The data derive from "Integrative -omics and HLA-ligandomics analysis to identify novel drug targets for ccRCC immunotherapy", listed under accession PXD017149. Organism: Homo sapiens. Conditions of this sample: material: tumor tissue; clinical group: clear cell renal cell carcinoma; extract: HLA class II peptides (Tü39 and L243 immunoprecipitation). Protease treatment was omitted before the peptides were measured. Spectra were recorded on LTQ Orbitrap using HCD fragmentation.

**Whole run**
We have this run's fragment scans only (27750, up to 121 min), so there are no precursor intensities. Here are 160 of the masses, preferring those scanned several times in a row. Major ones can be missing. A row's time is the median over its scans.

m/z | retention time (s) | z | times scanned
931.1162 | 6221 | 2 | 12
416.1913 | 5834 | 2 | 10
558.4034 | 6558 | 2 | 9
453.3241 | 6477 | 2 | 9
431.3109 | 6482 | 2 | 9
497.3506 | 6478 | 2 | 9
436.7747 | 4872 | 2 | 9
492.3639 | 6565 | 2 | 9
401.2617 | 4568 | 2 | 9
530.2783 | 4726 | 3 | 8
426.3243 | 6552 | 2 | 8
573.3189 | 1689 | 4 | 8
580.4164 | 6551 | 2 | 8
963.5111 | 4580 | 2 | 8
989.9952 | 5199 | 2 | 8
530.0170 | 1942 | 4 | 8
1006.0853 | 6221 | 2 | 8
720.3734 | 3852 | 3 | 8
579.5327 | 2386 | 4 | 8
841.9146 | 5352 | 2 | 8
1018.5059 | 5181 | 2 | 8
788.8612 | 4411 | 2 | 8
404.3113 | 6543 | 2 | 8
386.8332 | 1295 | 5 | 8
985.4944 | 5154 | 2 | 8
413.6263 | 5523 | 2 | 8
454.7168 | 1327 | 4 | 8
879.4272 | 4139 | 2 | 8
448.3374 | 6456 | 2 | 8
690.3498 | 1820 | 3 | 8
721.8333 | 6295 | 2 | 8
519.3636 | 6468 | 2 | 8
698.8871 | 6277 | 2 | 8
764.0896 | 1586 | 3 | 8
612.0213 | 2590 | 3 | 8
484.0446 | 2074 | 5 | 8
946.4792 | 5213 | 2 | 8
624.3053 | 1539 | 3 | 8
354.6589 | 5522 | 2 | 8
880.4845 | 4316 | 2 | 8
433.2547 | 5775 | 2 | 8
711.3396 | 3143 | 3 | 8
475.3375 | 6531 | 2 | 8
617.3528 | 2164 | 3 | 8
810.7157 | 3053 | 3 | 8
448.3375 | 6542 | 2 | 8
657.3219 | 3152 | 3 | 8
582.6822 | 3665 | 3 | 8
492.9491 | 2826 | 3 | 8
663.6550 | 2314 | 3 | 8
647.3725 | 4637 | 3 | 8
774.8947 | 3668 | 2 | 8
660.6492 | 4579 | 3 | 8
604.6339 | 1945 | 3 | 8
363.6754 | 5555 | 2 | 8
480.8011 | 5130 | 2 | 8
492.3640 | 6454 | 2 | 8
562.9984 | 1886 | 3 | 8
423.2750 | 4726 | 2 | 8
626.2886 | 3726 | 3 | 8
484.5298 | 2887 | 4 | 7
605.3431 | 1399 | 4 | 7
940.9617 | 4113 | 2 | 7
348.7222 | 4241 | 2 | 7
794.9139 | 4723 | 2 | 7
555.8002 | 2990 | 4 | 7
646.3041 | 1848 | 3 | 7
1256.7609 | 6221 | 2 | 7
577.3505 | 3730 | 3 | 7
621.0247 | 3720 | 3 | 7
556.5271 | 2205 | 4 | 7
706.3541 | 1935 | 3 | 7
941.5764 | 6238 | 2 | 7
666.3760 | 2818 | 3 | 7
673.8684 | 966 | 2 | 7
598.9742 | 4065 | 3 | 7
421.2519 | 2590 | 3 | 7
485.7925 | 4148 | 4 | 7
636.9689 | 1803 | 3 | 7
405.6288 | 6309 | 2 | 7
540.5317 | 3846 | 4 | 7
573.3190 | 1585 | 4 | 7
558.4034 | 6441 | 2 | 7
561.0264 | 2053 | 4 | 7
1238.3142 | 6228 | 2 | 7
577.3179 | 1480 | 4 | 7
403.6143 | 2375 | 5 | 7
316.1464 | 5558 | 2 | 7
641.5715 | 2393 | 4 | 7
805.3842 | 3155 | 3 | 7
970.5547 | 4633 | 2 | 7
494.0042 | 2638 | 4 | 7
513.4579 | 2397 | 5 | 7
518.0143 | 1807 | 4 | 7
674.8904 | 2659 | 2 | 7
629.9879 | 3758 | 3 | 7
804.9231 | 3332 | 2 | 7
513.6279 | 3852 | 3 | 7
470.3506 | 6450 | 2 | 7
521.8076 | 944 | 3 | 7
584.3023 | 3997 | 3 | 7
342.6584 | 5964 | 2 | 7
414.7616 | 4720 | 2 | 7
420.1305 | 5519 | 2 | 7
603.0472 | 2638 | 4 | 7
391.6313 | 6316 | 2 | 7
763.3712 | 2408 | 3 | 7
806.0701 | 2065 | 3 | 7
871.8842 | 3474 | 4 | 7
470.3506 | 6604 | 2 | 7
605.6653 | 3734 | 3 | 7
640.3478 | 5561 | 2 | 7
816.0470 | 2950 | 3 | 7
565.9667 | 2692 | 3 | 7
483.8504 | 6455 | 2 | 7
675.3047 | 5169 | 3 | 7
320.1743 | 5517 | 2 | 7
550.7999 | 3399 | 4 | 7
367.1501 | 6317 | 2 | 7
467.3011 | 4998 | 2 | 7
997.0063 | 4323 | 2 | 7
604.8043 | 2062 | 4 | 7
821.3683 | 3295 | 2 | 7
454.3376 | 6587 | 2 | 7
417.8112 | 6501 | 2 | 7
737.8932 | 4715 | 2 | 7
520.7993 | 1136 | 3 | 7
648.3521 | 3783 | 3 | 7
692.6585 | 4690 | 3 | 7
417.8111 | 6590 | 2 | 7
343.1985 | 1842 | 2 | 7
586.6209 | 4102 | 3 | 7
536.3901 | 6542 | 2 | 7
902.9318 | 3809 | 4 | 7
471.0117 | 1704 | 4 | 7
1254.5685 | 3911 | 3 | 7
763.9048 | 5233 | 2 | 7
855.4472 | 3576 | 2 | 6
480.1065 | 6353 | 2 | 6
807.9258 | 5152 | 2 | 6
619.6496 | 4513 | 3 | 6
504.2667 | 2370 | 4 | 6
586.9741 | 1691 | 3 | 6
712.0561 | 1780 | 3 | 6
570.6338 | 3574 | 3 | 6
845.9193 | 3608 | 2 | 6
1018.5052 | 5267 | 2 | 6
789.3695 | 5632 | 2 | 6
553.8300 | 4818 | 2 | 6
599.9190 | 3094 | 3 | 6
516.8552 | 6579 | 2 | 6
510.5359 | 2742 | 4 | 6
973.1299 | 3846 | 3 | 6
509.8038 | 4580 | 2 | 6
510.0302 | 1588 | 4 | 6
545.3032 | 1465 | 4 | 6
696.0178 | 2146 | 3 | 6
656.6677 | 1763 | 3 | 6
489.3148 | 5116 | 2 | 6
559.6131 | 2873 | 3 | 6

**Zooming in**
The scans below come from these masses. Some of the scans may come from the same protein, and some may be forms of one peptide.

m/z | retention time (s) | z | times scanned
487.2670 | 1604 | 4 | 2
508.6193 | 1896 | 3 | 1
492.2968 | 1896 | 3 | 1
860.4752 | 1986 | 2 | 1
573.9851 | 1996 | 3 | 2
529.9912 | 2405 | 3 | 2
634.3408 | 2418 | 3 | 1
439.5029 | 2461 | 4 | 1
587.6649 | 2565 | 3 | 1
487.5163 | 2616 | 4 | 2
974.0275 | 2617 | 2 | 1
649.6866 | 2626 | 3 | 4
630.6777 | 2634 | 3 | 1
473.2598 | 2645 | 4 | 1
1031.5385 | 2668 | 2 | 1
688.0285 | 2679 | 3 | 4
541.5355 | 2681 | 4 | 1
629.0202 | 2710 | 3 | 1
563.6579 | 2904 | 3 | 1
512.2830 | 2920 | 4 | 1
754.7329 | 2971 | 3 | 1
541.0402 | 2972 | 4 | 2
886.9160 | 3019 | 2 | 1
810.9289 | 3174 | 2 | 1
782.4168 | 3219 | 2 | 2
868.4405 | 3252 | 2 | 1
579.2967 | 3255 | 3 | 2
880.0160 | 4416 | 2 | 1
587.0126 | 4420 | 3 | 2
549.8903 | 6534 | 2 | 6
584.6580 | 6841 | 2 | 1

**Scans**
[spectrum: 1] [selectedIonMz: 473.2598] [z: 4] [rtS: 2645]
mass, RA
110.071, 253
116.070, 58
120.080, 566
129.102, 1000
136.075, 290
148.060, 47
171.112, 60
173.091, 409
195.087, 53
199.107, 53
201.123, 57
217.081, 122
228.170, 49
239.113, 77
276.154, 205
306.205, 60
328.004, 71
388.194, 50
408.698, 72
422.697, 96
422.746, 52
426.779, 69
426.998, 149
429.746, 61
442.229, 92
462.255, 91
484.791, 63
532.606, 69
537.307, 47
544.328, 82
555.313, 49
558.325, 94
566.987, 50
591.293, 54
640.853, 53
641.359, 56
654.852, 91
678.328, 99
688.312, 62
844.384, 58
Fragment assignments: 120.080 -> imm. F | 148.060 -> y1+ | 171.112 -> a2+ | 199.107 -> b2+ | 276.154 -> y2+ | 388.194 -> y7++ | 442.229 -> b4+ | 462.255 -> y4+ | 484.791 -> b9++ | 537.307 -> b5-H2O+ | 555.313 -> b5+ | 558.325 -> b10++ | 591.293 -> y5+ | 641.359 -> b12-H2O++ | 678.328 -> y6+
Sequence: TPKDIKLTAFPSESVKE
Confidence: firm
Other possibilities: none found
Protein: Vascular cell adhesion protein 1 (VCAM1, P19320)

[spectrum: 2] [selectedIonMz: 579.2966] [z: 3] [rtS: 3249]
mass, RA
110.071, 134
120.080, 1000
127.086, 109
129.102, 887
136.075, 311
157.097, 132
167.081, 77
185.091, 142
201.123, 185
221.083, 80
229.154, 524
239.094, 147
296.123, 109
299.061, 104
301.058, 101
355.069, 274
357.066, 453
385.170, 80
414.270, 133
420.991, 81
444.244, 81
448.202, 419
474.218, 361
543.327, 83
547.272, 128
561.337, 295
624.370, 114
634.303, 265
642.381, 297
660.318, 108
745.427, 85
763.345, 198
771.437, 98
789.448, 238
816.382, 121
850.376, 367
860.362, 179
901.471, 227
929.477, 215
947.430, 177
Fragment assignments: 120.080 -> imm. F | 157.097 -> internal PS-CO | 167.081 -> internal PS-H2O | 185.091 -> internal PS | 201.123 -> a2+ | 414.270 -> internal KLTA | 444.244 -> internal ESVK | 448.202 -> y4+ | 474.218 -> y9++ | 547.272 -> y5+ | 624.370 -> b6-H2O+ | 634.303 -> y6+ | 642.381 -> b6+ | 763.345 -> y7+ | 771.437 -> b7-H2O+ | 789.448 -> b7+ | 850.376 -> y8+ | 947.430 -> y9+
Sequence: DIKLTAFPSESVKEGD
Confidence: good
Other possibilities: none found
Protein: Vascular cell adhesion protein 1 (VCAM1, P19320)

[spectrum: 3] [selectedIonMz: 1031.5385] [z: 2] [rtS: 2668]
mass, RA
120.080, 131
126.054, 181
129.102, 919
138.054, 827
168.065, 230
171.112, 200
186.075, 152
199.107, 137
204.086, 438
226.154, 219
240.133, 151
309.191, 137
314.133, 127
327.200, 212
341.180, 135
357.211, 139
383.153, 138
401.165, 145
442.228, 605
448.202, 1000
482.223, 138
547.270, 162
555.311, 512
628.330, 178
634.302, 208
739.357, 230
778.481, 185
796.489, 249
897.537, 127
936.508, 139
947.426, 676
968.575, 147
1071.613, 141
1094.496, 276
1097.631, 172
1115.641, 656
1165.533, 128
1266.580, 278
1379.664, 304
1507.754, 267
Relative to scan 1, the neutral mass is about 172.05 Da heavier. The peaks in common include that scan's b2+, b4+ and b5+. Shifted by that mass: scan 1's y2+ to 448.202 (y4+ here), y4+ to 634.302 (y6+ here).
Fragment assignments: 120.080 -> imm. F | 171.112 -> a2+ | 199.107 -> b2+ | 226.154 -> internal PK | 309.191 -> b3-H2O+ | 314.133 -> internal PSE | 327.200 -> b3+ | 341.180 -> internal PKD | 357.211 -> internal KDI | 401.165 -> internal PSES | 442.228 -> b4+ | 448.202 -> y4+ | 547.270 -> y5+ | 555.311 -> b5+ | 628.330 -> internal PSESVK | 634.302 -> y6+ | 778.481 -> b7-H2O+ | 796.489 -> b7+ | 897.537 -> b8+ | 936.508 -> b17++ | 947.426 -> y9+ | 968.575 -> b9+ | 1094.496 -> y10+ | 1097.631 -> b10-H2O+ | 1115.641 -> b10+ | 1165.533 -> y11+ | 1266.580 -> y12+ | 1379.664 -> y13+ | 1507.754 -> y14+
Sequence: TPKDIKLTAFPSESVKEGD
Confidence: firm
Other possibilities: none found
Protein: Vascular cell adhesion protein 1 (VCAM1, P19320)

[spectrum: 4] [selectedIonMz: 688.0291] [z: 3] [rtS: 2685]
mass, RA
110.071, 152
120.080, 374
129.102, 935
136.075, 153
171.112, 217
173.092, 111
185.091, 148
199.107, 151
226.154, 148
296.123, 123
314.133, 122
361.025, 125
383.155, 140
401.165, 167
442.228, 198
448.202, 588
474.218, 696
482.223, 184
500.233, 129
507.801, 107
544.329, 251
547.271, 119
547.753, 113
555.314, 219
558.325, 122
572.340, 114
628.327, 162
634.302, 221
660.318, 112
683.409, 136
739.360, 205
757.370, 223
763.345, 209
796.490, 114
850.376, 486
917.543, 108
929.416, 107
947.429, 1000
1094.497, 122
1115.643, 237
Same neutral mass as scan 3, in a different charge state and at about the same time. Recurring here: that scan's b5+, b7+, b10+, y4+, y5+, y6+, y9+ and y10+.
Fragment assignments: 120.080 -> imm. F | 171.112 -> a2+ | 173.092 -> internal TA | 185.091 -> internal PS | 199.107 -> b2+ | 226.154 -> internal PK | 296.123 -> internal PSE-H2O | 314.133 -> internal PSE | 401.165 -> internal PSES | 442.228 -> b4+ | 448.202 -> y4+ | 474.218 -> y9++ | 500.233 -> internal PSESV | 547.271 -> y5+ | 547.753 -> y10++ | 555.314 -> b5+ | 558.325 -> b10++ | 628.327 -> internal PSESVK | 634.302 -> y6+ | 683.409 -> b6+ | 763.345 -> y7+ | 796.490 -> b7+ | 850.376 -> y8+ | 929.416 -> y9-H2O+ | 947.429 -> y9+ | 1094.497 -> y10+ | 1115.643 -> b10+
Sequence: TPKDIKLTAFPSESVKEGD
Confidence: firm
Other possibilities: none found
Protein: Vascular cell adhesion protein 1 (VCAM1, P19320)

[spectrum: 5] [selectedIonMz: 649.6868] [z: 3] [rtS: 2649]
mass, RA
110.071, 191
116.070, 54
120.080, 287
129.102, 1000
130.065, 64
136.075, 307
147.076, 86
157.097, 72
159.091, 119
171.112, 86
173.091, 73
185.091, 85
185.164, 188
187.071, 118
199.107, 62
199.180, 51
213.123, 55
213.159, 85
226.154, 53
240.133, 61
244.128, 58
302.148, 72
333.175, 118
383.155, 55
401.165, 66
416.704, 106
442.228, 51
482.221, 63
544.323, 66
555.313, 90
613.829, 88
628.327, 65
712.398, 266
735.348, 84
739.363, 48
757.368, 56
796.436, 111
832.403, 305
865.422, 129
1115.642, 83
Compared with scan 1, this peptide measures about 57.03 Da heavier. Shared peaks include that scan's b2+, b4+ and b5+. Moved by the same mass, divided by the ion's charge: scan 1's y2+ to 333.175 (y3+ here), y6+ to 735.348 (y7+ here), y7++ to 416.704 (y8++ here).
Fragment assignments: 120.080 -> imm. F | 171.112 -> a2+ | 187.071 -> y2-H2O+ | 199.107 -> b2+ | 333.175 -> y3+ | 401.165 -> internal PSES | 416.704 -> y8++ | 442.228 -> b4+ | 555.313 -> b5+ | 628.327 -> internal PSESVK | 735.348 -> y7+ | 832.403 -> y8+ | 1115.642 -> b10+
Sequence: TPKDIKLTAFPSESVKEG
Confidence: good
Other possibilities: none found
Protein: Vascular cell adhesion protein 1 (VCAM1, P19320)

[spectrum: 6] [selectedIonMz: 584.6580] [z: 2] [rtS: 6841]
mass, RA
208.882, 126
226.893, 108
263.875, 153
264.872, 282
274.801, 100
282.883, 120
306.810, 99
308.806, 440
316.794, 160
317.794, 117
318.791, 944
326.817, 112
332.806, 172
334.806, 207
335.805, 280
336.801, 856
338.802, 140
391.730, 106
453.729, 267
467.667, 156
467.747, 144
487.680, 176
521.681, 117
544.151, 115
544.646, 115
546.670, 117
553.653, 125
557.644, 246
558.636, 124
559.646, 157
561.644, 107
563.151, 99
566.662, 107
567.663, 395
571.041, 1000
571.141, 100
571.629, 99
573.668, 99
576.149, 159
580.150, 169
Fragment assignments: nothing assigned
Sequence: no reliable match

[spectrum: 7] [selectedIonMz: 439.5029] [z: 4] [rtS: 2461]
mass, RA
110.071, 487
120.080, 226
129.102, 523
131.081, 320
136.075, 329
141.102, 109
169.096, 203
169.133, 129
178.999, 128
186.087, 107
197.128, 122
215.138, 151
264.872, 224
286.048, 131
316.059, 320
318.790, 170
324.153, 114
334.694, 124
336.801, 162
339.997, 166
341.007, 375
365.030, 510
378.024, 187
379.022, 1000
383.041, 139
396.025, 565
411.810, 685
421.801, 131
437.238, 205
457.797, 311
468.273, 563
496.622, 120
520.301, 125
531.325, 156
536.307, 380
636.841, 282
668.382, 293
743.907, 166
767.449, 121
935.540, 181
Fragment assignments: 110.071 -> imm. H | 169.133 -> a2+ | 197.128 -> b2+ | 324.153 -> internal PPE | 334.694 -> y5++ | 437.238 -> internal PPEL | 468.273 -> y8++ | 531.325 -> y4+ | 536.307 -> b5+ | 668.382 -> y5+ | 767.449 -> y6+ | 935.540 -> y8+
Sequence: VPPELVGQPAVHLKRD
Confidence: good
Other possibilities: none found
Protein: Calpain-1 catalytic subunit (CAPN1, P07384)

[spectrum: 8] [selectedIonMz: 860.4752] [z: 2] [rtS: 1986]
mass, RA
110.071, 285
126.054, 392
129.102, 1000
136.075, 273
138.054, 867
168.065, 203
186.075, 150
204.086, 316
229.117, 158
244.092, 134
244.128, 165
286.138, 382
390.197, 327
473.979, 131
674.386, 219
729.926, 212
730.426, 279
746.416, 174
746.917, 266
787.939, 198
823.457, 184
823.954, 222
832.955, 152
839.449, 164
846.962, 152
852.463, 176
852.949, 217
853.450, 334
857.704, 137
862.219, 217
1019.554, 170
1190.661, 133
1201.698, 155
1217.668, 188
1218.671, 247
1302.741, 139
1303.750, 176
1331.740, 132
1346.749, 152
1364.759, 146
Fragment assignments: 136.075 -> imm. Y | 229.117 -> b2+ | 244.092 -> y3-H2O+ | 286.138 -> b3+ | 390.197 -> y4+ | 729.926 -> b13++ | 730.426 -> b13++ M+1 | 746.416 -> y14++ | 746.917 -> y14++ M+1 | 1217.668 -> b11+ | 1218.671 -> b11+ M+1 | 1346.749 -> y12-NH3+
Sequence: IDGAYTIRKAQLKDAG
Confidence: good
Other possibilities: none found
Protein: Vascular cell adhesion protein 1 (VCAM1, P19320)

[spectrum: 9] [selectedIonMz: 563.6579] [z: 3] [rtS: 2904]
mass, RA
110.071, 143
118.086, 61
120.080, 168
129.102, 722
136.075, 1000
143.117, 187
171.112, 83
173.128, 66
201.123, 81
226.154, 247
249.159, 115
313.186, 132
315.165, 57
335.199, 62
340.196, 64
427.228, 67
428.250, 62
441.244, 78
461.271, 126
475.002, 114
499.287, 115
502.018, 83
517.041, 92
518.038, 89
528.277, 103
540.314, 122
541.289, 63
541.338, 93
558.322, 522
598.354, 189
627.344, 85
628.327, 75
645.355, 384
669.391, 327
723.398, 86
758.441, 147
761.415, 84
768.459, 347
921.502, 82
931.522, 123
Fragment assignments: 118.086 -> y1+ | 136.075 -> imm. Y | 143.117 -> a2+ | 171.112 -> b2+ | 201.123 -> y2-H2O+ | 226.154 -> internal PK | 313.186 -> internal SPK | 315.165 -> y3-H2O+ | 335.199 -> b6++ | 340.196 -> internal PKN | 427.228 -> internal SPKN | 428.250 -> b4+ | 441.244 -> internal PKNT | 461.271 -> y4+ | 499.287 -> internal KELQ | 540.314 -> y5-H2O+ | 541.338 -> b5+ | 558.322 -> y5+ | 627.344 -> y6-H2O+ | 628.327 -> y6-NH3+ | 645.355 -> y6+ | 669.391 -> b6+ | 758.441 -> y7+ | 768.459 -> b7+ | 921.502 -> y8+ | 931.522 -> b8+
Sequence: AVKELQVYISPKNTV
Confidence: firm
Other possibilities: none found
Protein: Vascular cell adhesion protein 1 (VCAM1, P19320)

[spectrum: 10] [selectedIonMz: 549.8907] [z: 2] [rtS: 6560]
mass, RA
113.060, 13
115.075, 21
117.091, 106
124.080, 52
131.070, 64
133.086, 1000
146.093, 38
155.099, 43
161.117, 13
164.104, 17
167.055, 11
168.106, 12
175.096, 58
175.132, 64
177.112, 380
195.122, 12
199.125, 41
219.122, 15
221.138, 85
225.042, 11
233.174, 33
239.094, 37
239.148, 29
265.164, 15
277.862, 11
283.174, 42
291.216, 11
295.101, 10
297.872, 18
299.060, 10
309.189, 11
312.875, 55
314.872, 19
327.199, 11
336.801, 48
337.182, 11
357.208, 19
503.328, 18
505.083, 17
Fragment assignments: nothing assigned
Sequence: no peptide assigned

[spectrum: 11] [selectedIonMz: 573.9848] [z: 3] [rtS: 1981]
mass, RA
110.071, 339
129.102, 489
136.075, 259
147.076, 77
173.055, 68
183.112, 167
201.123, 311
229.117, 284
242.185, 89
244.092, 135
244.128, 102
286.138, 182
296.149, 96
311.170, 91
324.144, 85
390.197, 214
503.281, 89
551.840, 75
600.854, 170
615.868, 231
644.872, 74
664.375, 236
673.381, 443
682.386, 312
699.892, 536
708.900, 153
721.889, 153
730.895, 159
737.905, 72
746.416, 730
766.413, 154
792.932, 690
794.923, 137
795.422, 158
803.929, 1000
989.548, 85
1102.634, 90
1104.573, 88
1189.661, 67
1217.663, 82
Same neutral mass as scan 8, in a different charge state and at about the same time. The peaks in common include that scan's b2+, b3+, b11+, y4+ and y14++.
Fragment assignments: 136.075 -> imm. Y | 147.076 -> y2+ | 173.055 -> internal DG | 201.123 -> a2+ | 229.117 -> b2+ | 242.185 -> internal LK | 244.092 -> y3-H2O+ | 244.128 -> internal KD | 286.138 -> b3+ | 390.197 -> y4+ | 503.281 -> y5+ | 600.854 -> y11++ | 673.381 -> y12-H2O++ | 682.386 -> y12++ | 708.900 -> y13-H2O++ | 737.905 -> y14-NH3++ | 746.416 -> y14++ | 794.923 -> y15-H2O++ | 795.422 -> y15-NH3++ | 803.929 -> y15++ | 1189.661 -> a11+ | 1217.663 -> b11+
Sequence: IDGAYTIRKAQLKDAG
Confidence: firm
Other possibilities: none found
Protein: Vascular cell adhesion protein 1 (VCAM1, P19320)

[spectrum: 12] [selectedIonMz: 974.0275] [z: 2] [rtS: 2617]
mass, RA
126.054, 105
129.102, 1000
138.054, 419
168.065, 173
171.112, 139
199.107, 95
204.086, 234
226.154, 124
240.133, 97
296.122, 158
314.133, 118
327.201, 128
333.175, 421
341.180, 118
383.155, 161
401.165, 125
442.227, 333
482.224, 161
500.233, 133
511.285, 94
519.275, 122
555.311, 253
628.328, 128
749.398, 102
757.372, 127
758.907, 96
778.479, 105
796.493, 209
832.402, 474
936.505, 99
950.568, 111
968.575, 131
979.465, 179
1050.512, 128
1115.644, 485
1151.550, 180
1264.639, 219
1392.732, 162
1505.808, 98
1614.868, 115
The same neutral mass as scan 5, at another charge. The peaks in common include that scan's b2+, b4+, b5+, b10+, y3+ and y8+.
Fragment assignments: 171.112 -> a2+ | 199.107 -> b2+ | 226.154 -> internal PK | 296.122 -> internal PSE-H2O | 314.133 -> internal PSE | 327.201 -> b3+ | 333.175 -> y3+ | 341.180 -> internal PKD | 401.165 -> internal PSES | 442.227 -> b4+ | 500.233 -> internal PSESV | 519.275 -> y5+ | 555.311 -> b5+ | 628.328 -> internal PSESVK | 749.398 -> b14-H2O++ | 778.479 -> b7-H2O+ | 796.493 -> b7+ | 832.402 -> y8+ | 936.505 -> b17++ | 950.568 -> b9-H2O+ | 968.575 -> b9+ | 979.465 -> y9+ | 1050.512 -> y10+ | 1115.644 -> b10+ | 1151.550 -> y11+ | 1264.639 -> y12+ | 1392.732 -> y13+ | 1505.808 -> y14+ | 1614.868 -> b15+
Sequence: TPKDIKLTAFPSESVKEG
Confidence: firm
Other possibilities: none found
Protein: Vascular cell adhesion protein 1 (VCAM1, P19320)

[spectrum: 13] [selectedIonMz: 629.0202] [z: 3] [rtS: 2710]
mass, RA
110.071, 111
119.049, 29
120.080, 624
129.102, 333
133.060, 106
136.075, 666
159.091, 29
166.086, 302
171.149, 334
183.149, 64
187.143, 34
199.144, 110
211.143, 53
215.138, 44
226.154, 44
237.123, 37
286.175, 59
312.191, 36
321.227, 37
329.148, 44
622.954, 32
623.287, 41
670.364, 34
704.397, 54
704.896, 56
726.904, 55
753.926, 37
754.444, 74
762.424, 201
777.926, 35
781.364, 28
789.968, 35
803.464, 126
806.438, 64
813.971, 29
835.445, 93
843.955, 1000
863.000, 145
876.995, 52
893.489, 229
Fragment assignments: 120.080 -> imm. F | 133.060 -> y2+ | 136.075 -> imm. Y | 171.149 -> a2+ | 187.143 -> internal TL-CO | 199.144 -> b2+ | 215.138 -> internal TL | 670.364 -> y12++ | 726.904 -> y13++ | 762.424 -> y14++ | 803.464 -> b14++ | 835.445 -> y15-NH3++ | 843.955 -> y15++ | 876.995 -> b15++ | 893.489 -> y16++
Sequence: VVYALKRQGRTLYGFGG
Confidence: good
Other possibilities: none found
Protein: Histone H4 (H4C1, P62805)

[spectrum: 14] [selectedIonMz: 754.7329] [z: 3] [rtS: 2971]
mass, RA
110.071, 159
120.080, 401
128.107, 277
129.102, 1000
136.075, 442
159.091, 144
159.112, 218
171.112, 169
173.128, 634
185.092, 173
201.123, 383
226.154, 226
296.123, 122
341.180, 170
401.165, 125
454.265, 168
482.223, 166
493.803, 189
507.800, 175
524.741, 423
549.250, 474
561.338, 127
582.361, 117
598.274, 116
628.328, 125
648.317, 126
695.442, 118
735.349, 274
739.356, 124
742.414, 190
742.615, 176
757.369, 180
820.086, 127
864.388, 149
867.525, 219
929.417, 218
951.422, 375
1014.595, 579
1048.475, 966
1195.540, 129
Fragment assignments: 120.080 -> imm. F | 173.128 -> a2+ | 185.092 -> internal PS | 201.123 -> b2+ | 226.154 -> internal PK | 341.180 -> internal PKD | 401.165 -> internal PSES | 454.265 -> internal PKDI | 524.741 -> y10++ | 549.250 -> y5+ | 582.361 -> internal PKDIK | 598.274 -> y11++ | 628.328 -> internal PSESVK | 648.317 -> y6+ | 695.442 -> internal PKDIKL | 735.349 -> y7+ | 864.388 -> y8+ | 951.422 -> y9+ | 1048.475 -> y10+ | 1195.540 -> y11+
Sequence: VTPKDIKLTAFPSESVKEGDT
Confidence: good
Other possibilities: none found
Protein: Vascular cell adhesion protein 1 (VCAM1, P19320)

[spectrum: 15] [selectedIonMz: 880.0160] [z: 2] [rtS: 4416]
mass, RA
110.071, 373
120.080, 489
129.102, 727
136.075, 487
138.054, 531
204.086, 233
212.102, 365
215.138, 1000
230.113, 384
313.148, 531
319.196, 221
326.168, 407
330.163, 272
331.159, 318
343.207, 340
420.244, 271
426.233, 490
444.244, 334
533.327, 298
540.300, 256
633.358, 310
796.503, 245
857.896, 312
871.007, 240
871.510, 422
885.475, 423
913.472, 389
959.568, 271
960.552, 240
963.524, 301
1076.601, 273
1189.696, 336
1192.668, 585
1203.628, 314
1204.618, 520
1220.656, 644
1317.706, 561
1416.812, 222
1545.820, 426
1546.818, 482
Fragment assignments: 136.075 -> imm. Y | 343.207 -> b3+ | 796.503 -> b7+ | 871.007 -> precursor-H2O++ | 871.510 -> precursor-NH3++ | 959.568 -> b8+ | 963.524 -> y9+ | 1076.601 -> y10+ | 1189.696 -> y11+ | 1416.812 -> y13+
Sequence: VSRQVLIYLARELAAG
Confidence: good
Other possibilities: none found
Protein: Carboxypeptidase D (CPD, O75976)
Further peaks fit a co-eluting peptide: TGATLINEQWLLTTAK [z=2] - 230.113 -> b3+ | 319.196 -> y3+ | 331.159 -> b4+ | 420.244 -> y4+ | 444.244 -> b5+ | 533.327 -> y5+ | 960.552 -> y8+ | 1203.628 -> y10+

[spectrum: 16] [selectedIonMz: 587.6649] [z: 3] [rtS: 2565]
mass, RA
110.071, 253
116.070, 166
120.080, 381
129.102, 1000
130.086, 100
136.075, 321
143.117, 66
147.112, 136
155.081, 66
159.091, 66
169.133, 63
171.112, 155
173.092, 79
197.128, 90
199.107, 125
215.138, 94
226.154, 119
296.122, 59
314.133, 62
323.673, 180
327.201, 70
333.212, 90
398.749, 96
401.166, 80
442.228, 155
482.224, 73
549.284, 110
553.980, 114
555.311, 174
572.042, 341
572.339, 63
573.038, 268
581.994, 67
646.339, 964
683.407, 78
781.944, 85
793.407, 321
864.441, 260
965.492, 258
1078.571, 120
Relative to scan 1, this peptide measures about 129.04 Da lighter. Shared peaks include that scan's b2+, b4+ and b5+. Shifted by that mass, divided by the ion's charge: scan 1's y2+ to 147.112 (y1+ here), y4+ to 333.212 (y3+ here), y6+ to 549.284 (y5+ here), y7++ to 323.673 (y6++ here).
Fragment assignments: 120.080 -> imm. F | 129.102 -> y1-H2O+ | 130.086 -> y1-NH3+ | 147.112 -> y1+ | 155.081 -> internal TA-H2O | 171.112 -> a2+ | 173.092 -> internal TA | 197.128 -> internal LT-H2O | 199.107 -> b2+ | 215.138 -> internal LT | 226.154 -> internal PK | 296.122 -> internal PSE-H2O | 314.133 -> internal PSE | 323.673 -> y6++ | 327.201 -> b3+ | 333.212 -> y3+ | 398.749 -> b7++ | 401.166 -> internal PSES | 442.228 -> b4+ | 549.284 -> y5+ | 553.980 -> y15+++ | 555.311 -> b5+ | 646.339 -> y6+ | 683.407 -> b6+ | 781.944 -> y14++ | 793.407 -> y7+ | 864.441 -> y8+ | 965.492 -> y9+ | 1078.571 -> y10+
Sequence: TPKDIKLTAFPSESVK
Confidence: firm
Other possibilities: none found
Protein: Vascular cell adhesion protein 1 (VCAM1, P19320)

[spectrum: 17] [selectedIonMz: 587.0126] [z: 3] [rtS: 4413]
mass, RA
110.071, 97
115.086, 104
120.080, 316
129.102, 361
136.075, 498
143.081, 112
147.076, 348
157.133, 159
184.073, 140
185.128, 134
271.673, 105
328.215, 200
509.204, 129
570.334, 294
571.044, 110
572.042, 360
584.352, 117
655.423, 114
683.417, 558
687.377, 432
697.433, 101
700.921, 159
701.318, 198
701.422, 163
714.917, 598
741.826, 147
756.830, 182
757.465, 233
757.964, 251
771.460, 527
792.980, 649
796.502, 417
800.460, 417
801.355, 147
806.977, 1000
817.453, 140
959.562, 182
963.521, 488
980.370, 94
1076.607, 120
Same neutral mass as scan 15, at another charge and at about the same time. Recurring here: scan 15's b7+, b8+, y9+ and y10+.
Fragment assignments: 115.086 -> internal AA-CO | 136.075 -> imm. Y | 143.081 -> internal AA | 147.076 -> y2+ | 157.133 -> internal LA-CO | 185.128 -> internal LA | 570.334 -> b5+ | 655.423 -> a6+ | 683.417 -> b6+ | 687.377 -> y7+ | 714.917 -> b12++ | 771.460 -> b13++ | 796.502 -> b7+ | 800.460 -> y8+ | 806.977 -> b14++ | 959.562 -> b8+ | 963.521 -> y9+ | 1076.607 -> y10+
Sequence: VSRQVLIYLARELAAG
Confidence: firm
Other possibilities: none found
Protein: Carboxypeptidase D (CPD, O75976)

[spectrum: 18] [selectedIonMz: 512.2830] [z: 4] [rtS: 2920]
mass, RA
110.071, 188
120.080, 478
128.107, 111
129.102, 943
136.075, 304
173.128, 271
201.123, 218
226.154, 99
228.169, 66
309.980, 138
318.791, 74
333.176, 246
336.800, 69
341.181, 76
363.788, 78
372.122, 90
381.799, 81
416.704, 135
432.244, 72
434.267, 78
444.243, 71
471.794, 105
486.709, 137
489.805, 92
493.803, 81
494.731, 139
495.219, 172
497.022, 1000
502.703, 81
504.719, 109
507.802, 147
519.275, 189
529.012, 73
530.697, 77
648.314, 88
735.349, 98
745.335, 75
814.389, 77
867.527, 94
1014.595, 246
Relative to scan 5, this peptide measures about 99.06 Da heavier. Recurring here: scan 5's y3+, y7+ and y8++.
Fragment assignments: 120.080 -> imm. F | 173.128 -> a2+ | 201.123 -> b2+ | 333.176 -> y3+ | 341.181 -> internal PKD | 416.704 -> y8++ | 432.244 -> y4+ | 444.243 -> internal ESVK | 489.805 -> b9-H2O++ | 519.275 -> y5+ | 648.314 -> y6+ | 735.349 -> y7+ | 814.389 -> y8-H2O+
Sequence: VTPKDIKLTAFPSESVKEG
Confidence: good
Other possibilities: none found
Protein: Vascular cell adhesion protein 1 (VCAM1, P19320)

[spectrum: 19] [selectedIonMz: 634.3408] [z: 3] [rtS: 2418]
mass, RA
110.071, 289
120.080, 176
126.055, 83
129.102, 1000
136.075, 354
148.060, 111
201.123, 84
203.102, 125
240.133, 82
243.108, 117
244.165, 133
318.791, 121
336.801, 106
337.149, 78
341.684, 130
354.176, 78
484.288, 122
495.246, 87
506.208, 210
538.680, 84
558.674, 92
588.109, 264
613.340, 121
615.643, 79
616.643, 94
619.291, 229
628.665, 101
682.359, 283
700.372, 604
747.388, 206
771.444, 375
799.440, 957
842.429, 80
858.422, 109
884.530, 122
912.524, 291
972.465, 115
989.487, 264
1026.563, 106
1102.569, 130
Fragment assignments: 148.060 -> y1+ | 243.108 -> internal NQ | 341.684 -> b7-H2O++ | 484.288 -> internal INQK | 495.246 -> y8++ | 506.208 -> y4+ | 613.340 -> b6+ | 619.291 -> y5+ | 628.665 -> precursor-NH3+++ | 682.359 -> b7-H2O+ | 700.372 -> b7+ | 747.388 -> y6+ | 771.444 -> a8+ | 799.440 -> b8+ | 858.422 -> y7-NH3+ | 884.530 -> a9+ | 912.524 -> b9+ | 972.465 -> y8-NH3+ | 989.487 -> y8+ | 1026.563 -> b10+ | 1102.569 -> y9+
Sequence: NARGLTSVINQKLKDDE
Confidence: firm
Other possibilities: none found
Protein: L-lactate dehydrogenase B chain (LDHB, P07195)

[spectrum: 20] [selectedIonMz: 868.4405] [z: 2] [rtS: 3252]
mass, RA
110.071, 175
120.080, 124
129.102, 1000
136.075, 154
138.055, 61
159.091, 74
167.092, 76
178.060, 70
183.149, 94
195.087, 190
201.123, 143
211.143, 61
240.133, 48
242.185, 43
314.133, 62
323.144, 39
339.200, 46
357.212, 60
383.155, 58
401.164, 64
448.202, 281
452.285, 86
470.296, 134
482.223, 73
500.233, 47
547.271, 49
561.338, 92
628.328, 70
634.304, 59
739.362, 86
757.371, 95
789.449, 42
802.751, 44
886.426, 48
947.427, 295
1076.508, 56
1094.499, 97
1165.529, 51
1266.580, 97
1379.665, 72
Same neutral mass as scan 2, in a different charge state and at about the same time. The peaks in common include that scan's b7+, y4+, y5+, y6+ and y9+.
Fragment assignments: 120.080 -> imm. F | 201.123 -> a2+ | 314.133 -> internal PSE | 339.200 -> b3-H2O+ | 357.212 -> b3+ | 401.164 -> internal PSES | 448.202 -> y4+ | 452.285 -> b4-H2O+ | 470.296 -> b4+ | 500.233 -> internal PSESV | 547.271 -> y5+ | 628.328 -> internal PSESVK | 634.304 -> y6+ | 789.449 -> b7+ | 947.427 -> y9+ | 1094.499 -> y10+ | 1165.529 -> y11+ | 1266.580 -> y12+ | 1379.665 -> y13+
Sequence: DIKLTAFPSESVKEGD
Confidence: firm
Other possibilities: none found
Protein: Vascular cell adhesion protein 1 (VCAM1, P19320)

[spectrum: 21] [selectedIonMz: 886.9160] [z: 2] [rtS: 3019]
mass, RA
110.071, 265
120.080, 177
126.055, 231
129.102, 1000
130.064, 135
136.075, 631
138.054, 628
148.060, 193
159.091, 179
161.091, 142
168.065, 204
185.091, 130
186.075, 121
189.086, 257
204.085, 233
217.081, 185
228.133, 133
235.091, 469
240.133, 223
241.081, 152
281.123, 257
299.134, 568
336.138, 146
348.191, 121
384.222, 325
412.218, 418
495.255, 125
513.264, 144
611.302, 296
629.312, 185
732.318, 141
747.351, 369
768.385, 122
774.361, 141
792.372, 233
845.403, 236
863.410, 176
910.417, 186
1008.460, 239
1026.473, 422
Fragment assignments: 136.075 -> imm. Y | 148.060 -> y1+ | 161.091 -> internal TS-CO | 185.091 -> internal PS | 189.086 -> internal TS | 217.081 -> y2-H2O+ | 228.133 -> internal NI | 235.091 -> y2+ | 241.081 -> b2-H2O+ | 281.123 -> internal PSN-H2O | 299.134 -> internal PSN | 336.138 -> y3+ | 348.191 -> internal IYA | 412.218 -> internal PSNI | 513.264 -> internal PSNIT | 611.302 -> b5-H2O+ | 629.312 -> b5+ | 747.351 -> y7+ | 774.361 -> b6-H2O+ | 792.372 -> b6+ | 845.403 -> b7-H2O+ | 863.410 -> b7+ | 910.417 -> y8+ | 1008.460 -> b8-H2O+ | 1026.473 -> b8+
Sequence: EEEKIYAYPSNITSE
Confidence: firm
Other possibilities: none found
Protein: Transmembrane protein 192 (TMEM192, Q8IY95)

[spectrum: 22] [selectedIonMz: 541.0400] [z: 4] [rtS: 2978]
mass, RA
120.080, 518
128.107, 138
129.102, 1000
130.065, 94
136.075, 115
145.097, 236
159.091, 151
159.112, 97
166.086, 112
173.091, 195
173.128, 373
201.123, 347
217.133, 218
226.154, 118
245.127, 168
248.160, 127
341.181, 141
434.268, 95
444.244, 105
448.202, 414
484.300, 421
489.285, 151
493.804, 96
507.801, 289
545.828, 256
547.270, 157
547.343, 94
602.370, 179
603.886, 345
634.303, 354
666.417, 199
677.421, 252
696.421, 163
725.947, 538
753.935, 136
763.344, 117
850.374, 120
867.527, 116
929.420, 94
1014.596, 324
Relative to scan 4, this peptide measures about 99.07 Da heavier. Shared peaks include scan 4's y4+, y5+, y6+, y7+ and y8+.
Fragment assignments: 120.080 -> imm. F | 173.128 -> a2+ | 201.123 -> b2+ | 341.181 -> internal PKD | 444.244 -> internal ESVK | 448.202 -> y4+ | 547.270 -> y5+ | 634.303 -> y6+ | 763.344 -> y7+ | 850.374 -> y8+ | 929.420 -> y9-H2O+
Sequence: VTPKDIKLTAFPSESVKEGD
Confidence: good
Other possibilities: none found
Protein: Vascular cell adhesion protein 1 (VCAM1, P19320)

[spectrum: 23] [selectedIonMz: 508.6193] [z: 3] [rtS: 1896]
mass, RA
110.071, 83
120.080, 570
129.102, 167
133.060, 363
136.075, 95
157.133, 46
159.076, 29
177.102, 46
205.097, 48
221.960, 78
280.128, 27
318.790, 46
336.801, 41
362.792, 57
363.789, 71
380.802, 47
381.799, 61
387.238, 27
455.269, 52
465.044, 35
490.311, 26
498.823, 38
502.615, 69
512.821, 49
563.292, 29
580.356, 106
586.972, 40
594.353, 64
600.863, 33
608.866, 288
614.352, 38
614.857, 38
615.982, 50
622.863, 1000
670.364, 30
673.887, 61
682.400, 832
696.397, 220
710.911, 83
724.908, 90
Relative to scan 13, the neutral mass is about 361.20 Da lighter. Recurring here: scan 13's y2+ and y12++. Shifted by that mass, divided by the ion's charge: scan 13's b14++ to 622.863 (b11++ here), b15++ to 696.397 (b12++ here).
Fragment assignments: 120.080 -> imm. F | 133.060 -> y2+ | 136.075 -> imm. Y | 157.133 -> a2+ | 177.102 -> internal GF-CO | 205.097 -> internal GF | 280.128 -> y3+ | 502.615 -> precursor-H2O+++ | 512.821 -> b9++ | 580.356 -> b5-NH3+ | 594.353 -> b10++ | 614.352 -> b11-NH3++ | 614.857 -> b11-NH3++ M+1 | 622.863 -> b11++ | 670.364 -> y12++ | 696.397 -> b12++ | 724.908 -> b13++
Sequence: ALKRQGRTLYGFGG
Confidence: good
Other possibilities: none found
Protein: Histone H4 (H4C1, P62805)

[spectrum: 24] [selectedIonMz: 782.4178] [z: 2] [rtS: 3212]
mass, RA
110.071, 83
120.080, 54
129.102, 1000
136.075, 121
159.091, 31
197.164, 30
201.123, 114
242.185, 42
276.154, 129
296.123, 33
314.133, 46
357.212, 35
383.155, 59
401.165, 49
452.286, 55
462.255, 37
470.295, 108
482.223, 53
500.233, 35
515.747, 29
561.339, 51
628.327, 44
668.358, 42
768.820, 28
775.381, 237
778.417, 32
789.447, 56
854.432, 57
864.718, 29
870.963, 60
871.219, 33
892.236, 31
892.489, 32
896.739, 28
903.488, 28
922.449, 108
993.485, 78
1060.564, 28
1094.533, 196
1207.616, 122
Compared with scan 20, the neutral mass is about 172.05 Da lighter. The peaks in common include that scan's b3+, b4+ and b7+. Moved by the same mass: scan 20's y4+ to 276.154 (y2+ here), y6+ to 462.255 (y4+ here), y9+ to 775.381 (y7+ here), y10+ to 922.449 (y8+ here), y11+ to 993.485 (y9+ here).
Fragment assignments: 120.080 -> imm. F | 201.123 -> a2+ | 276.154 -> y2+ | 296.123 -> internal PSE-H2O | 314.133 -> internal PSE | 357.212 -> b3+ | 401.165 -> internal PSES | 452.286 -> b4-H2O+ | 462.255 -> y4+ | 470.295 -> b4+ | 500.233 -> internal PSESV | 628.327 -> internal PSESVK | 668.358 -> y12++ | 775.381 -> y7+ | 789.447 -> b7+ | 922.449 -> y8+ | 993.485 -> y9+ | 1094.533 -> y10+ | 1207.616 -> y11+
Sequence: DIKLTAFPSESVKE
Confidence: firm
Other possibilities: none found
Protein: Vascular cell adhesion protein 1 (VCAM1, P19320)

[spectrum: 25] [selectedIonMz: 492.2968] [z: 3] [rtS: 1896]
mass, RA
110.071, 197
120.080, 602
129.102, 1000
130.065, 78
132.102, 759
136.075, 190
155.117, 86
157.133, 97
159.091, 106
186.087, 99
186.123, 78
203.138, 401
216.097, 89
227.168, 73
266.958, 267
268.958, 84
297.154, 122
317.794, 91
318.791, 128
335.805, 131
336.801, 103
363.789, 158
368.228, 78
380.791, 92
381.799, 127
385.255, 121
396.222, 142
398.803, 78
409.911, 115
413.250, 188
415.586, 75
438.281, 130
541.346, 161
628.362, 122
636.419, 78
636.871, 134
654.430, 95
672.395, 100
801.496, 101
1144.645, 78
Fragment assignments: 120.080 -> imm. F | 132.102 -> y1+ | 186.087 -> internal AN | 203.138 -> y2+ | 216.097 -> internal SQ | 297.154 -> b3-NH3+ | 385.255 -> a4+ | 396.222 -> b4-NH3+ | 413.250 -> b4+ | 541.346 -> b5+ | 628.362 -> b12-NH3++ | 636.419 -> b6-H2O+ | 636.871 -> b12++ | 654.430 -> b6+ | 672.395 -> b13++ | 801.496 -> b7+
Sequence: KANVKIFKSQGAAL
Confidence: good
Other possibilities: none found
Protein: Malate dehydrogenase, cytoplasmic (MDH1, P40925)

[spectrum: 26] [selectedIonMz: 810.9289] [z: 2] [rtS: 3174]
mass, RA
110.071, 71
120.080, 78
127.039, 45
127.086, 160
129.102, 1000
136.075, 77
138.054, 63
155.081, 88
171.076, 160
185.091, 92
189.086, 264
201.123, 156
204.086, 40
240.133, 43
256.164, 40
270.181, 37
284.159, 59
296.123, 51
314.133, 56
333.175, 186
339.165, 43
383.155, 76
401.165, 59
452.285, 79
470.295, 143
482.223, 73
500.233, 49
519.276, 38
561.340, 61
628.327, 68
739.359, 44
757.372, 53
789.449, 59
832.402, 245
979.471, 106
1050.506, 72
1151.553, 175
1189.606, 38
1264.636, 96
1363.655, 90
Compared with scan 24, this peptide measures about 57.02 Da heavier. The peaks in common include scan 24's b4+ and b7+. Shifted by that mass: scan 24's y2+ to 333.175 (y3+ here), y4+ to 519.276 (y5+ here), y7+ to 832.402 (y8+ here), y8+ to 979.471 (y9+ here), y9+ to 1050.506 (y10+ here).
Fragment assignments: 120.080 -> imm. F | 201.123 -> a2+ | 296.123 -> internal PSE-H2O | 314.133 -> internal PSE | 333.175 -> y3+ | 401.165 -> internal PSES | 452.285 -> b4-H2O+ | 470.295 -> b4+ | 500.233 -> internal PSESV | 519.276 -> y5+ | 628.327 -> internal PSESVK | 789.449 -> b7+ | 832.402 -> y8+ | 979.471 -> y9+ | 1050.506 -> y10+ | 1151.553 -> y11+ | 1189.606 -> b11+ | 1264.636 -> y12+
Sequence: DIKLTAFPSESVKEG
Confidence: firm
Other possibilities: none found
Protein: Vascular cell adhesion protein 1 (VCAM1, P19320)

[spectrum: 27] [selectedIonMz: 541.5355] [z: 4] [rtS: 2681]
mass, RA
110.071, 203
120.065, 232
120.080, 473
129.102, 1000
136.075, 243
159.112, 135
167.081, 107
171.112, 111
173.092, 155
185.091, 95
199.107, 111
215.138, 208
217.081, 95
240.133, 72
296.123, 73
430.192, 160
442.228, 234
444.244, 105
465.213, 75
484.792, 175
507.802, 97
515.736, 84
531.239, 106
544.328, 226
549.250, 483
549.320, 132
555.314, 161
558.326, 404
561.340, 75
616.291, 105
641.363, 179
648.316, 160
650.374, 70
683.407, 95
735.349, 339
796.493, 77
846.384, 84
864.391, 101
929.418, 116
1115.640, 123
Relative to scan 14, this peptide measures about 99.06 Da lighter. Recurring here: scan 14's y5+, y6+, y7+ and y8+.
Fragment assignments: 120.065 -> y1+ | 120.080 -> imm. F | 167.081 -> internal PS-H2O | 171.112 -> a2+ | 173.092 -> internal TA | 185.091 -> internal PS | 199.107 -> b2+ | 215.138 -> internal LT | 217.081 -> y2-H2O+ | 430.192 -> internal KEGD | 442.228 -> b4+ | 444.244 -> internal ESVK | 484.792 -> b9++ | 515.736 -> y10-H2O++ | 531.239 -> y5-H2O+ | 549.250 -> y5+ | 549.320 -> b10-H2O++ | 555.314 -> b5+ | 558.326 -> b10++ | 641.363 -> b12-H2O++ | 648.316 -> y6+ | 650.374 -> b12++ | 683.407 -> b6+ | 735.349 -> y7+ | 796.493 -> b7+ | 846.384 -> y8-H2O+ | 864.391 -> y8+ | 1115.640 -> b10+
Sequence: TPKDIKLTAFPSESVKEGDT
Confidence: firm
Other possibilities: none found
Protein: Vascular cell adhesion protein 1 (VCAM1, P19320)

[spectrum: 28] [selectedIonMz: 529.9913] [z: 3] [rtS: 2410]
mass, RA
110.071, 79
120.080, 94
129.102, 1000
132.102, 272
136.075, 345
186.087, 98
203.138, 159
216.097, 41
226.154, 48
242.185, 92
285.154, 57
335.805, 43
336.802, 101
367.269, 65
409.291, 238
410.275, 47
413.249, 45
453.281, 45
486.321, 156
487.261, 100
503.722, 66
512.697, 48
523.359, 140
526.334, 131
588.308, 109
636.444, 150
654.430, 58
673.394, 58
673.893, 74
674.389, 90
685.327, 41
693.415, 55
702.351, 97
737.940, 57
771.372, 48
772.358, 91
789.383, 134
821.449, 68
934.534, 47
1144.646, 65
Compared with scan 25, this peptide measures about 113.08 Da heavier. Shared peaks include that scan's y1+ and y2+. Moved by the same mass, divided by the ion's charge: that scan's b4+ to 526.334 (b5+ here), b5+ to 654.430 (b6+ here), b12++ to 693.415 (b13++ here).
Fragment assignments: 120.080 -> imm. F | 132.102 -> y1+ | 203.138 -> y2+ | 242.185 -> b2+ | 285.154 -> internal ANV | 413.249 -> internal KANV | 526.334 -> b5+ | 654.430 -> b6+ | 673.893 -> y13++ | 674.389 -> y13++ M+1 | 693.415 -> b13++ | 737.940 -> y14++ | 821.449 -> y8+ | 934.534 -> y9+
Sequence: LKANVKIFKSQGAAL
Confidence: firm
Other possibilities: none found
Protein: Malate dehydrogenase, cytoplasmic (MDH1, P40925)

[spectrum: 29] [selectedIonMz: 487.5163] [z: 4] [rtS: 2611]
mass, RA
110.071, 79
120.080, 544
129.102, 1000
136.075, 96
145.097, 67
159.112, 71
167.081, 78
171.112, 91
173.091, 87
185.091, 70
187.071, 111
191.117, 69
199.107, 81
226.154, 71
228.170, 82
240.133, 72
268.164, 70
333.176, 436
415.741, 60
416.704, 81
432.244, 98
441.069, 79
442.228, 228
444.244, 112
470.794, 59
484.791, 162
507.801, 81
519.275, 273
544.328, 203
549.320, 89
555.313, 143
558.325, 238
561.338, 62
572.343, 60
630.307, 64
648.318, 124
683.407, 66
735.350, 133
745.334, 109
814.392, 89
The same neutral mass as scan 5, in a different charge state. Shared peaks include that scan's b2+, b4+, b5+, y3+, y7+ and y8++.
Fragment assignments: 120.080 -> imm. F | 145.097 -> internal TA-CO | 167.081 -> internal PS-H2O | 171.112 -> a2+ | 173.091 -> internal TA | 185.091 -> internal PS | 187.071 -> y2-H2O+ | 199.107 -> b2+ | 226.154 -> internal PK | 228.170 -> internal VK | 333.176 -> y3+ | 416.704 -> y8++ | 432.244 -> y4+ | 442.228 -> b4+ | 444.244 -> internal ESVK | 484.791 -> b9++ | 519.275 -> y5+ | 549.320 -> b10-H2O++ | 555.313 -> b5+ | 558.325 -> b10++ | 630.307 -> y6-H2O+ | 648.318 -> y6+ | 683.407 -> b6+ | 735.350 -> y7+ | 814.392 -> y8-H2O+
Sequence: TPKDIKLTAFPSESVKEG
Confidence: firm
Other possibilities: none found
Protein: Vascular cell adhesion protein 1 (VCAM1, P19320)

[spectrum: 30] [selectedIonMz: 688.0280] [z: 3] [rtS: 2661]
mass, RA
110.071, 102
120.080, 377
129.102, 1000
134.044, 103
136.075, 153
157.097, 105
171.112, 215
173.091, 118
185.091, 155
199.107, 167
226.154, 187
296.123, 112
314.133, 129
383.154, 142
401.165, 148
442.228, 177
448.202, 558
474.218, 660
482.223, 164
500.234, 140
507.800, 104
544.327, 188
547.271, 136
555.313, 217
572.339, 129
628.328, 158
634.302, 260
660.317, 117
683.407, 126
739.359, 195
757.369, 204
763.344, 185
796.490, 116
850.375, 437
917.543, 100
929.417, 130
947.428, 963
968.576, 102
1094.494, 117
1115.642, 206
The same neutral mass as scan 3, at another charge and at about the same time. The peaks in common include scan 3's b7+, b9+, b10+, y4+, y5+, y6+, y9+ and y10+.
Fragment assignments: 120.080 -> imm. F | 134.044 -> y1+ | 157.097 -> internal PS-CO | 171.112 -> a2+ | 173.091 -> internal TA | 185.091 -> internal PS | 199.107 -> b2+ | 226.154 -> internal PK | 296.123 -> internal PSE-H2O | 314.133 -> internal PSE | 401.165 -> internal PSES | 442.228 -> b4+ | 448.202 -> y4+ | 474.218 -> y9++ | 500.234 -> internal PSESV | 547.271 -> y5+ | 555.313 -> b5+ | 628.328 -> internal PSESVK | 634.302 -> y6+ | 683.407 -> b6+ | 763.344 -> y7+ | 796.490 -> b7+ | 850.375 -> y8+ | 929.417 -> y9-H2O+ | 947.428 -> y9+ | 968.576 -> b9+ | 1094.494 -> y10+ | 1115.642 -> b10+
Sequence: TPKDIKLTAFPSESVKEGD
Confidence: firm
Other possibilities: none found
Protein: Vascular cell adhesion protein 1 (VCAM1, P19320)

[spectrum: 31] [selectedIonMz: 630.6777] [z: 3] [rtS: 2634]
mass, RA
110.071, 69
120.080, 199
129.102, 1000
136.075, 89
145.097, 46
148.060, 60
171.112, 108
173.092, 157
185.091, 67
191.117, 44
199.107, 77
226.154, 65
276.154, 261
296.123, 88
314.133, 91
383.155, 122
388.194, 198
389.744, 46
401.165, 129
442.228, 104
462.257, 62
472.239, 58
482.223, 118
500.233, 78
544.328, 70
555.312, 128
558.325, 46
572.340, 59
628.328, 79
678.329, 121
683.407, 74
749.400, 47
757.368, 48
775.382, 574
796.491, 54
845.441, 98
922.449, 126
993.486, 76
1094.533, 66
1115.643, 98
The same neutral mass as scan 1, at another charge and at about the same time. Recurring here: scan 1's b4+, b5+, b10++, y1+, y2+, y4+, y6+ and y7++.
Fragment assignments: 120.080 -> imm. F | 145.097 -> internal TA-CO | 148.060 -> y1+ | 171.112 -> a2+ | 173.092 -> internal TA | 185.091 -> internal PS | 199.107 -> b2+ | 226.154 -> internal PK | 276.154 -> y2+ | 296.123 -> internal PSE-H2O | 314.133 -> internal PSE | 388.194 -> y7++ | 389.744 -> b7-H2O++ | 401.165 -> internal PSES | 442.228 -> b4+ | 462.257 -> y4+ | 500.233 -> internal PSESV | 555.312 -> b5+ | 558.325 -> b10++ | 628.328 -> internal PSESVK | 678.329 -> y6+ | 683.407 -> b6+ | 749.400 -> b14-H2O++ | 757.368 -> y7-H2O+ | 775.382 -> y7+ | 796.491 -> b7+ | 922.449 -> y8+ | 993.486 -> y9+ | 1094.533 -> y10+ | 1115.643 -> b10+
Sequence: TPKDIKLTAFPSESVKE
Confidence: firm
Other possibilities: none found
Protein: Vascular cell adhesion protein 1 (VCAM1, P19320)

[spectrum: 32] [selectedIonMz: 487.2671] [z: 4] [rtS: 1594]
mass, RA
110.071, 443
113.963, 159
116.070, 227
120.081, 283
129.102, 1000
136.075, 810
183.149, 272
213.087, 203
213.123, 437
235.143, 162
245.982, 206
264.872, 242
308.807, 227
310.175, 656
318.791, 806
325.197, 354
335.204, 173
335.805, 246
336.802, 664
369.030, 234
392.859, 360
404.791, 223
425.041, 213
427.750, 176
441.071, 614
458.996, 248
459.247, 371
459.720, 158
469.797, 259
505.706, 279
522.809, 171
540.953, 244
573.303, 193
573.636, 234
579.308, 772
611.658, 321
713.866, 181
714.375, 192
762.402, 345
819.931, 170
Fragment assignments: 116.070 -> y1+ | 120.081 -> imm. F | 183.149 -> a2+ | 213.123 -> y2+ | 310.175 -> y3+ | 458.996 -> y16++++ | 459.247 -> y16++++ M+1 | 579.308 -> y15+++ | 611.658 -> y16+++ | 819.931 -> y14++
Sequence: LPPDFEKEGNRPKKPPP
Confidence: good
Other possibilities: none found
Protein: SH3 domain-containing kinase-binding protein 1 (SH3KBP1, Q96B97)

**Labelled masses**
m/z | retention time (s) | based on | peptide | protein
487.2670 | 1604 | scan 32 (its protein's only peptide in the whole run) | LPPDFEKEGNRPKKPPP | SH3KBP1 (rests on one peptide)
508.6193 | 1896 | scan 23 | ALKRQGRTLYGFGG | H4C1
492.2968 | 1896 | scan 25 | KANVKIFKSQGAAL | MDH1
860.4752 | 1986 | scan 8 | IDGAYTIRKAQLKDAG | VCAM1
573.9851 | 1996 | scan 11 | IDGAYTIRKAQLKDAG | VCAM1
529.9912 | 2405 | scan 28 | LKANVKIFKSQGAAL | MDH1
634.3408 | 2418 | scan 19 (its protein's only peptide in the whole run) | NARGLTSVINQKLKDDE | LDHB (rests on one peptide)
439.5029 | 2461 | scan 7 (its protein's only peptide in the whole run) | VPPELVGQPAVHLKRD | CAPN1 (rests on one peptide)
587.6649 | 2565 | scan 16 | TPKDIKLTAFPSESVK | VCAM1
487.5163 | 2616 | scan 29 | TPKDIKLTAFPSESVKEG | VCAM1
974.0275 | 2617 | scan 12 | TPKDIKLTAFPSESVKEG | VCAM1
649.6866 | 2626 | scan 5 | TPKDIKLTAFPSESVKEG | VCAM1
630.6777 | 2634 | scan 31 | TPKDIKLTAFPSESVKE | VCAM1
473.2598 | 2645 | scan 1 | TPKDIKLTAFPSESVKE | VCAM1
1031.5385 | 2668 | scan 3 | TPKDIKLTAFPSESVKEGD | VCAM1
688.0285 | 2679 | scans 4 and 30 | TPKDIKLTAFPSESVKEGD | VCAM1
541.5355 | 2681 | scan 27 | TPKDIKLTAFPSESVKEGDT | VCAM1
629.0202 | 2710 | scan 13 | VVYALKRQGRTLYGFGG | H4C1
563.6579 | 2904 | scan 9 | AVKELQVYISPKNTV | VCAM1
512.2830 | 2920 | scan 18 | VTPKDIKLTAFPSESVKEG | VCAM1
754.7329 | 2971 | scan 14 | VTPKDIKLTAFPSESVKEGDT | VCAM1
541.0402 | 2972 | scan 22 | VTPKDIKLTAFPSESVKEGD | VCAM1
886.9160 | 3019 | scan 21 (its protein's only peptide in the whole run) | EEEKIYAYPSNITSE | TMEM192 (rests on one peptide)
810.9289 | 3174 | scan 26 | DIKLTAFPSESVKEG | VCAM1
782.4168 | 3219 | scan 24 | DIKLTAFPSESVKE | VCAM1
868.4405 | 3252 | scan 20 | DIKLTAFPSESVKEGD | VCAM1
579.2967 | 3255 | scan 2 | DIKLTAFPSESVKEGD | VCAM1
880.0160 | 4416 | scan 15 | VSRQVLIYLARELAAG | CPD
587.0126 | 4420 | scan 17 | VSRQVLIYLARELAAG | CPD
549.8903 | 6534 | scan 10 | unassigned | -
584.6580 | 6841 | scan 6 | unassigned | -

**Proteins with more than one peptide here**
- Scans 1, 2, 3, 4, 5, 8, 9, 11, 12, 14, 16, 18, 20, 22, 24, 26, 27, 29, 30 and 31: 13 peptides of Vascular cell adhesion protein 1 (VCAM1, P19320). These scans cover residues 213-227, 598-618 and 649-664 of its 739 residues.
- Scans 13 and 23: 2 peptides of Histone H4 (H4C1, P62805). These scans cover residues 87-103 of its 103 residues.
- Scans 25 and 28: 2 peptides of Malate dehydrogenase, cytoplasmic (MDH1, P40925). These scans cover residues 102-116 of its 334 residues.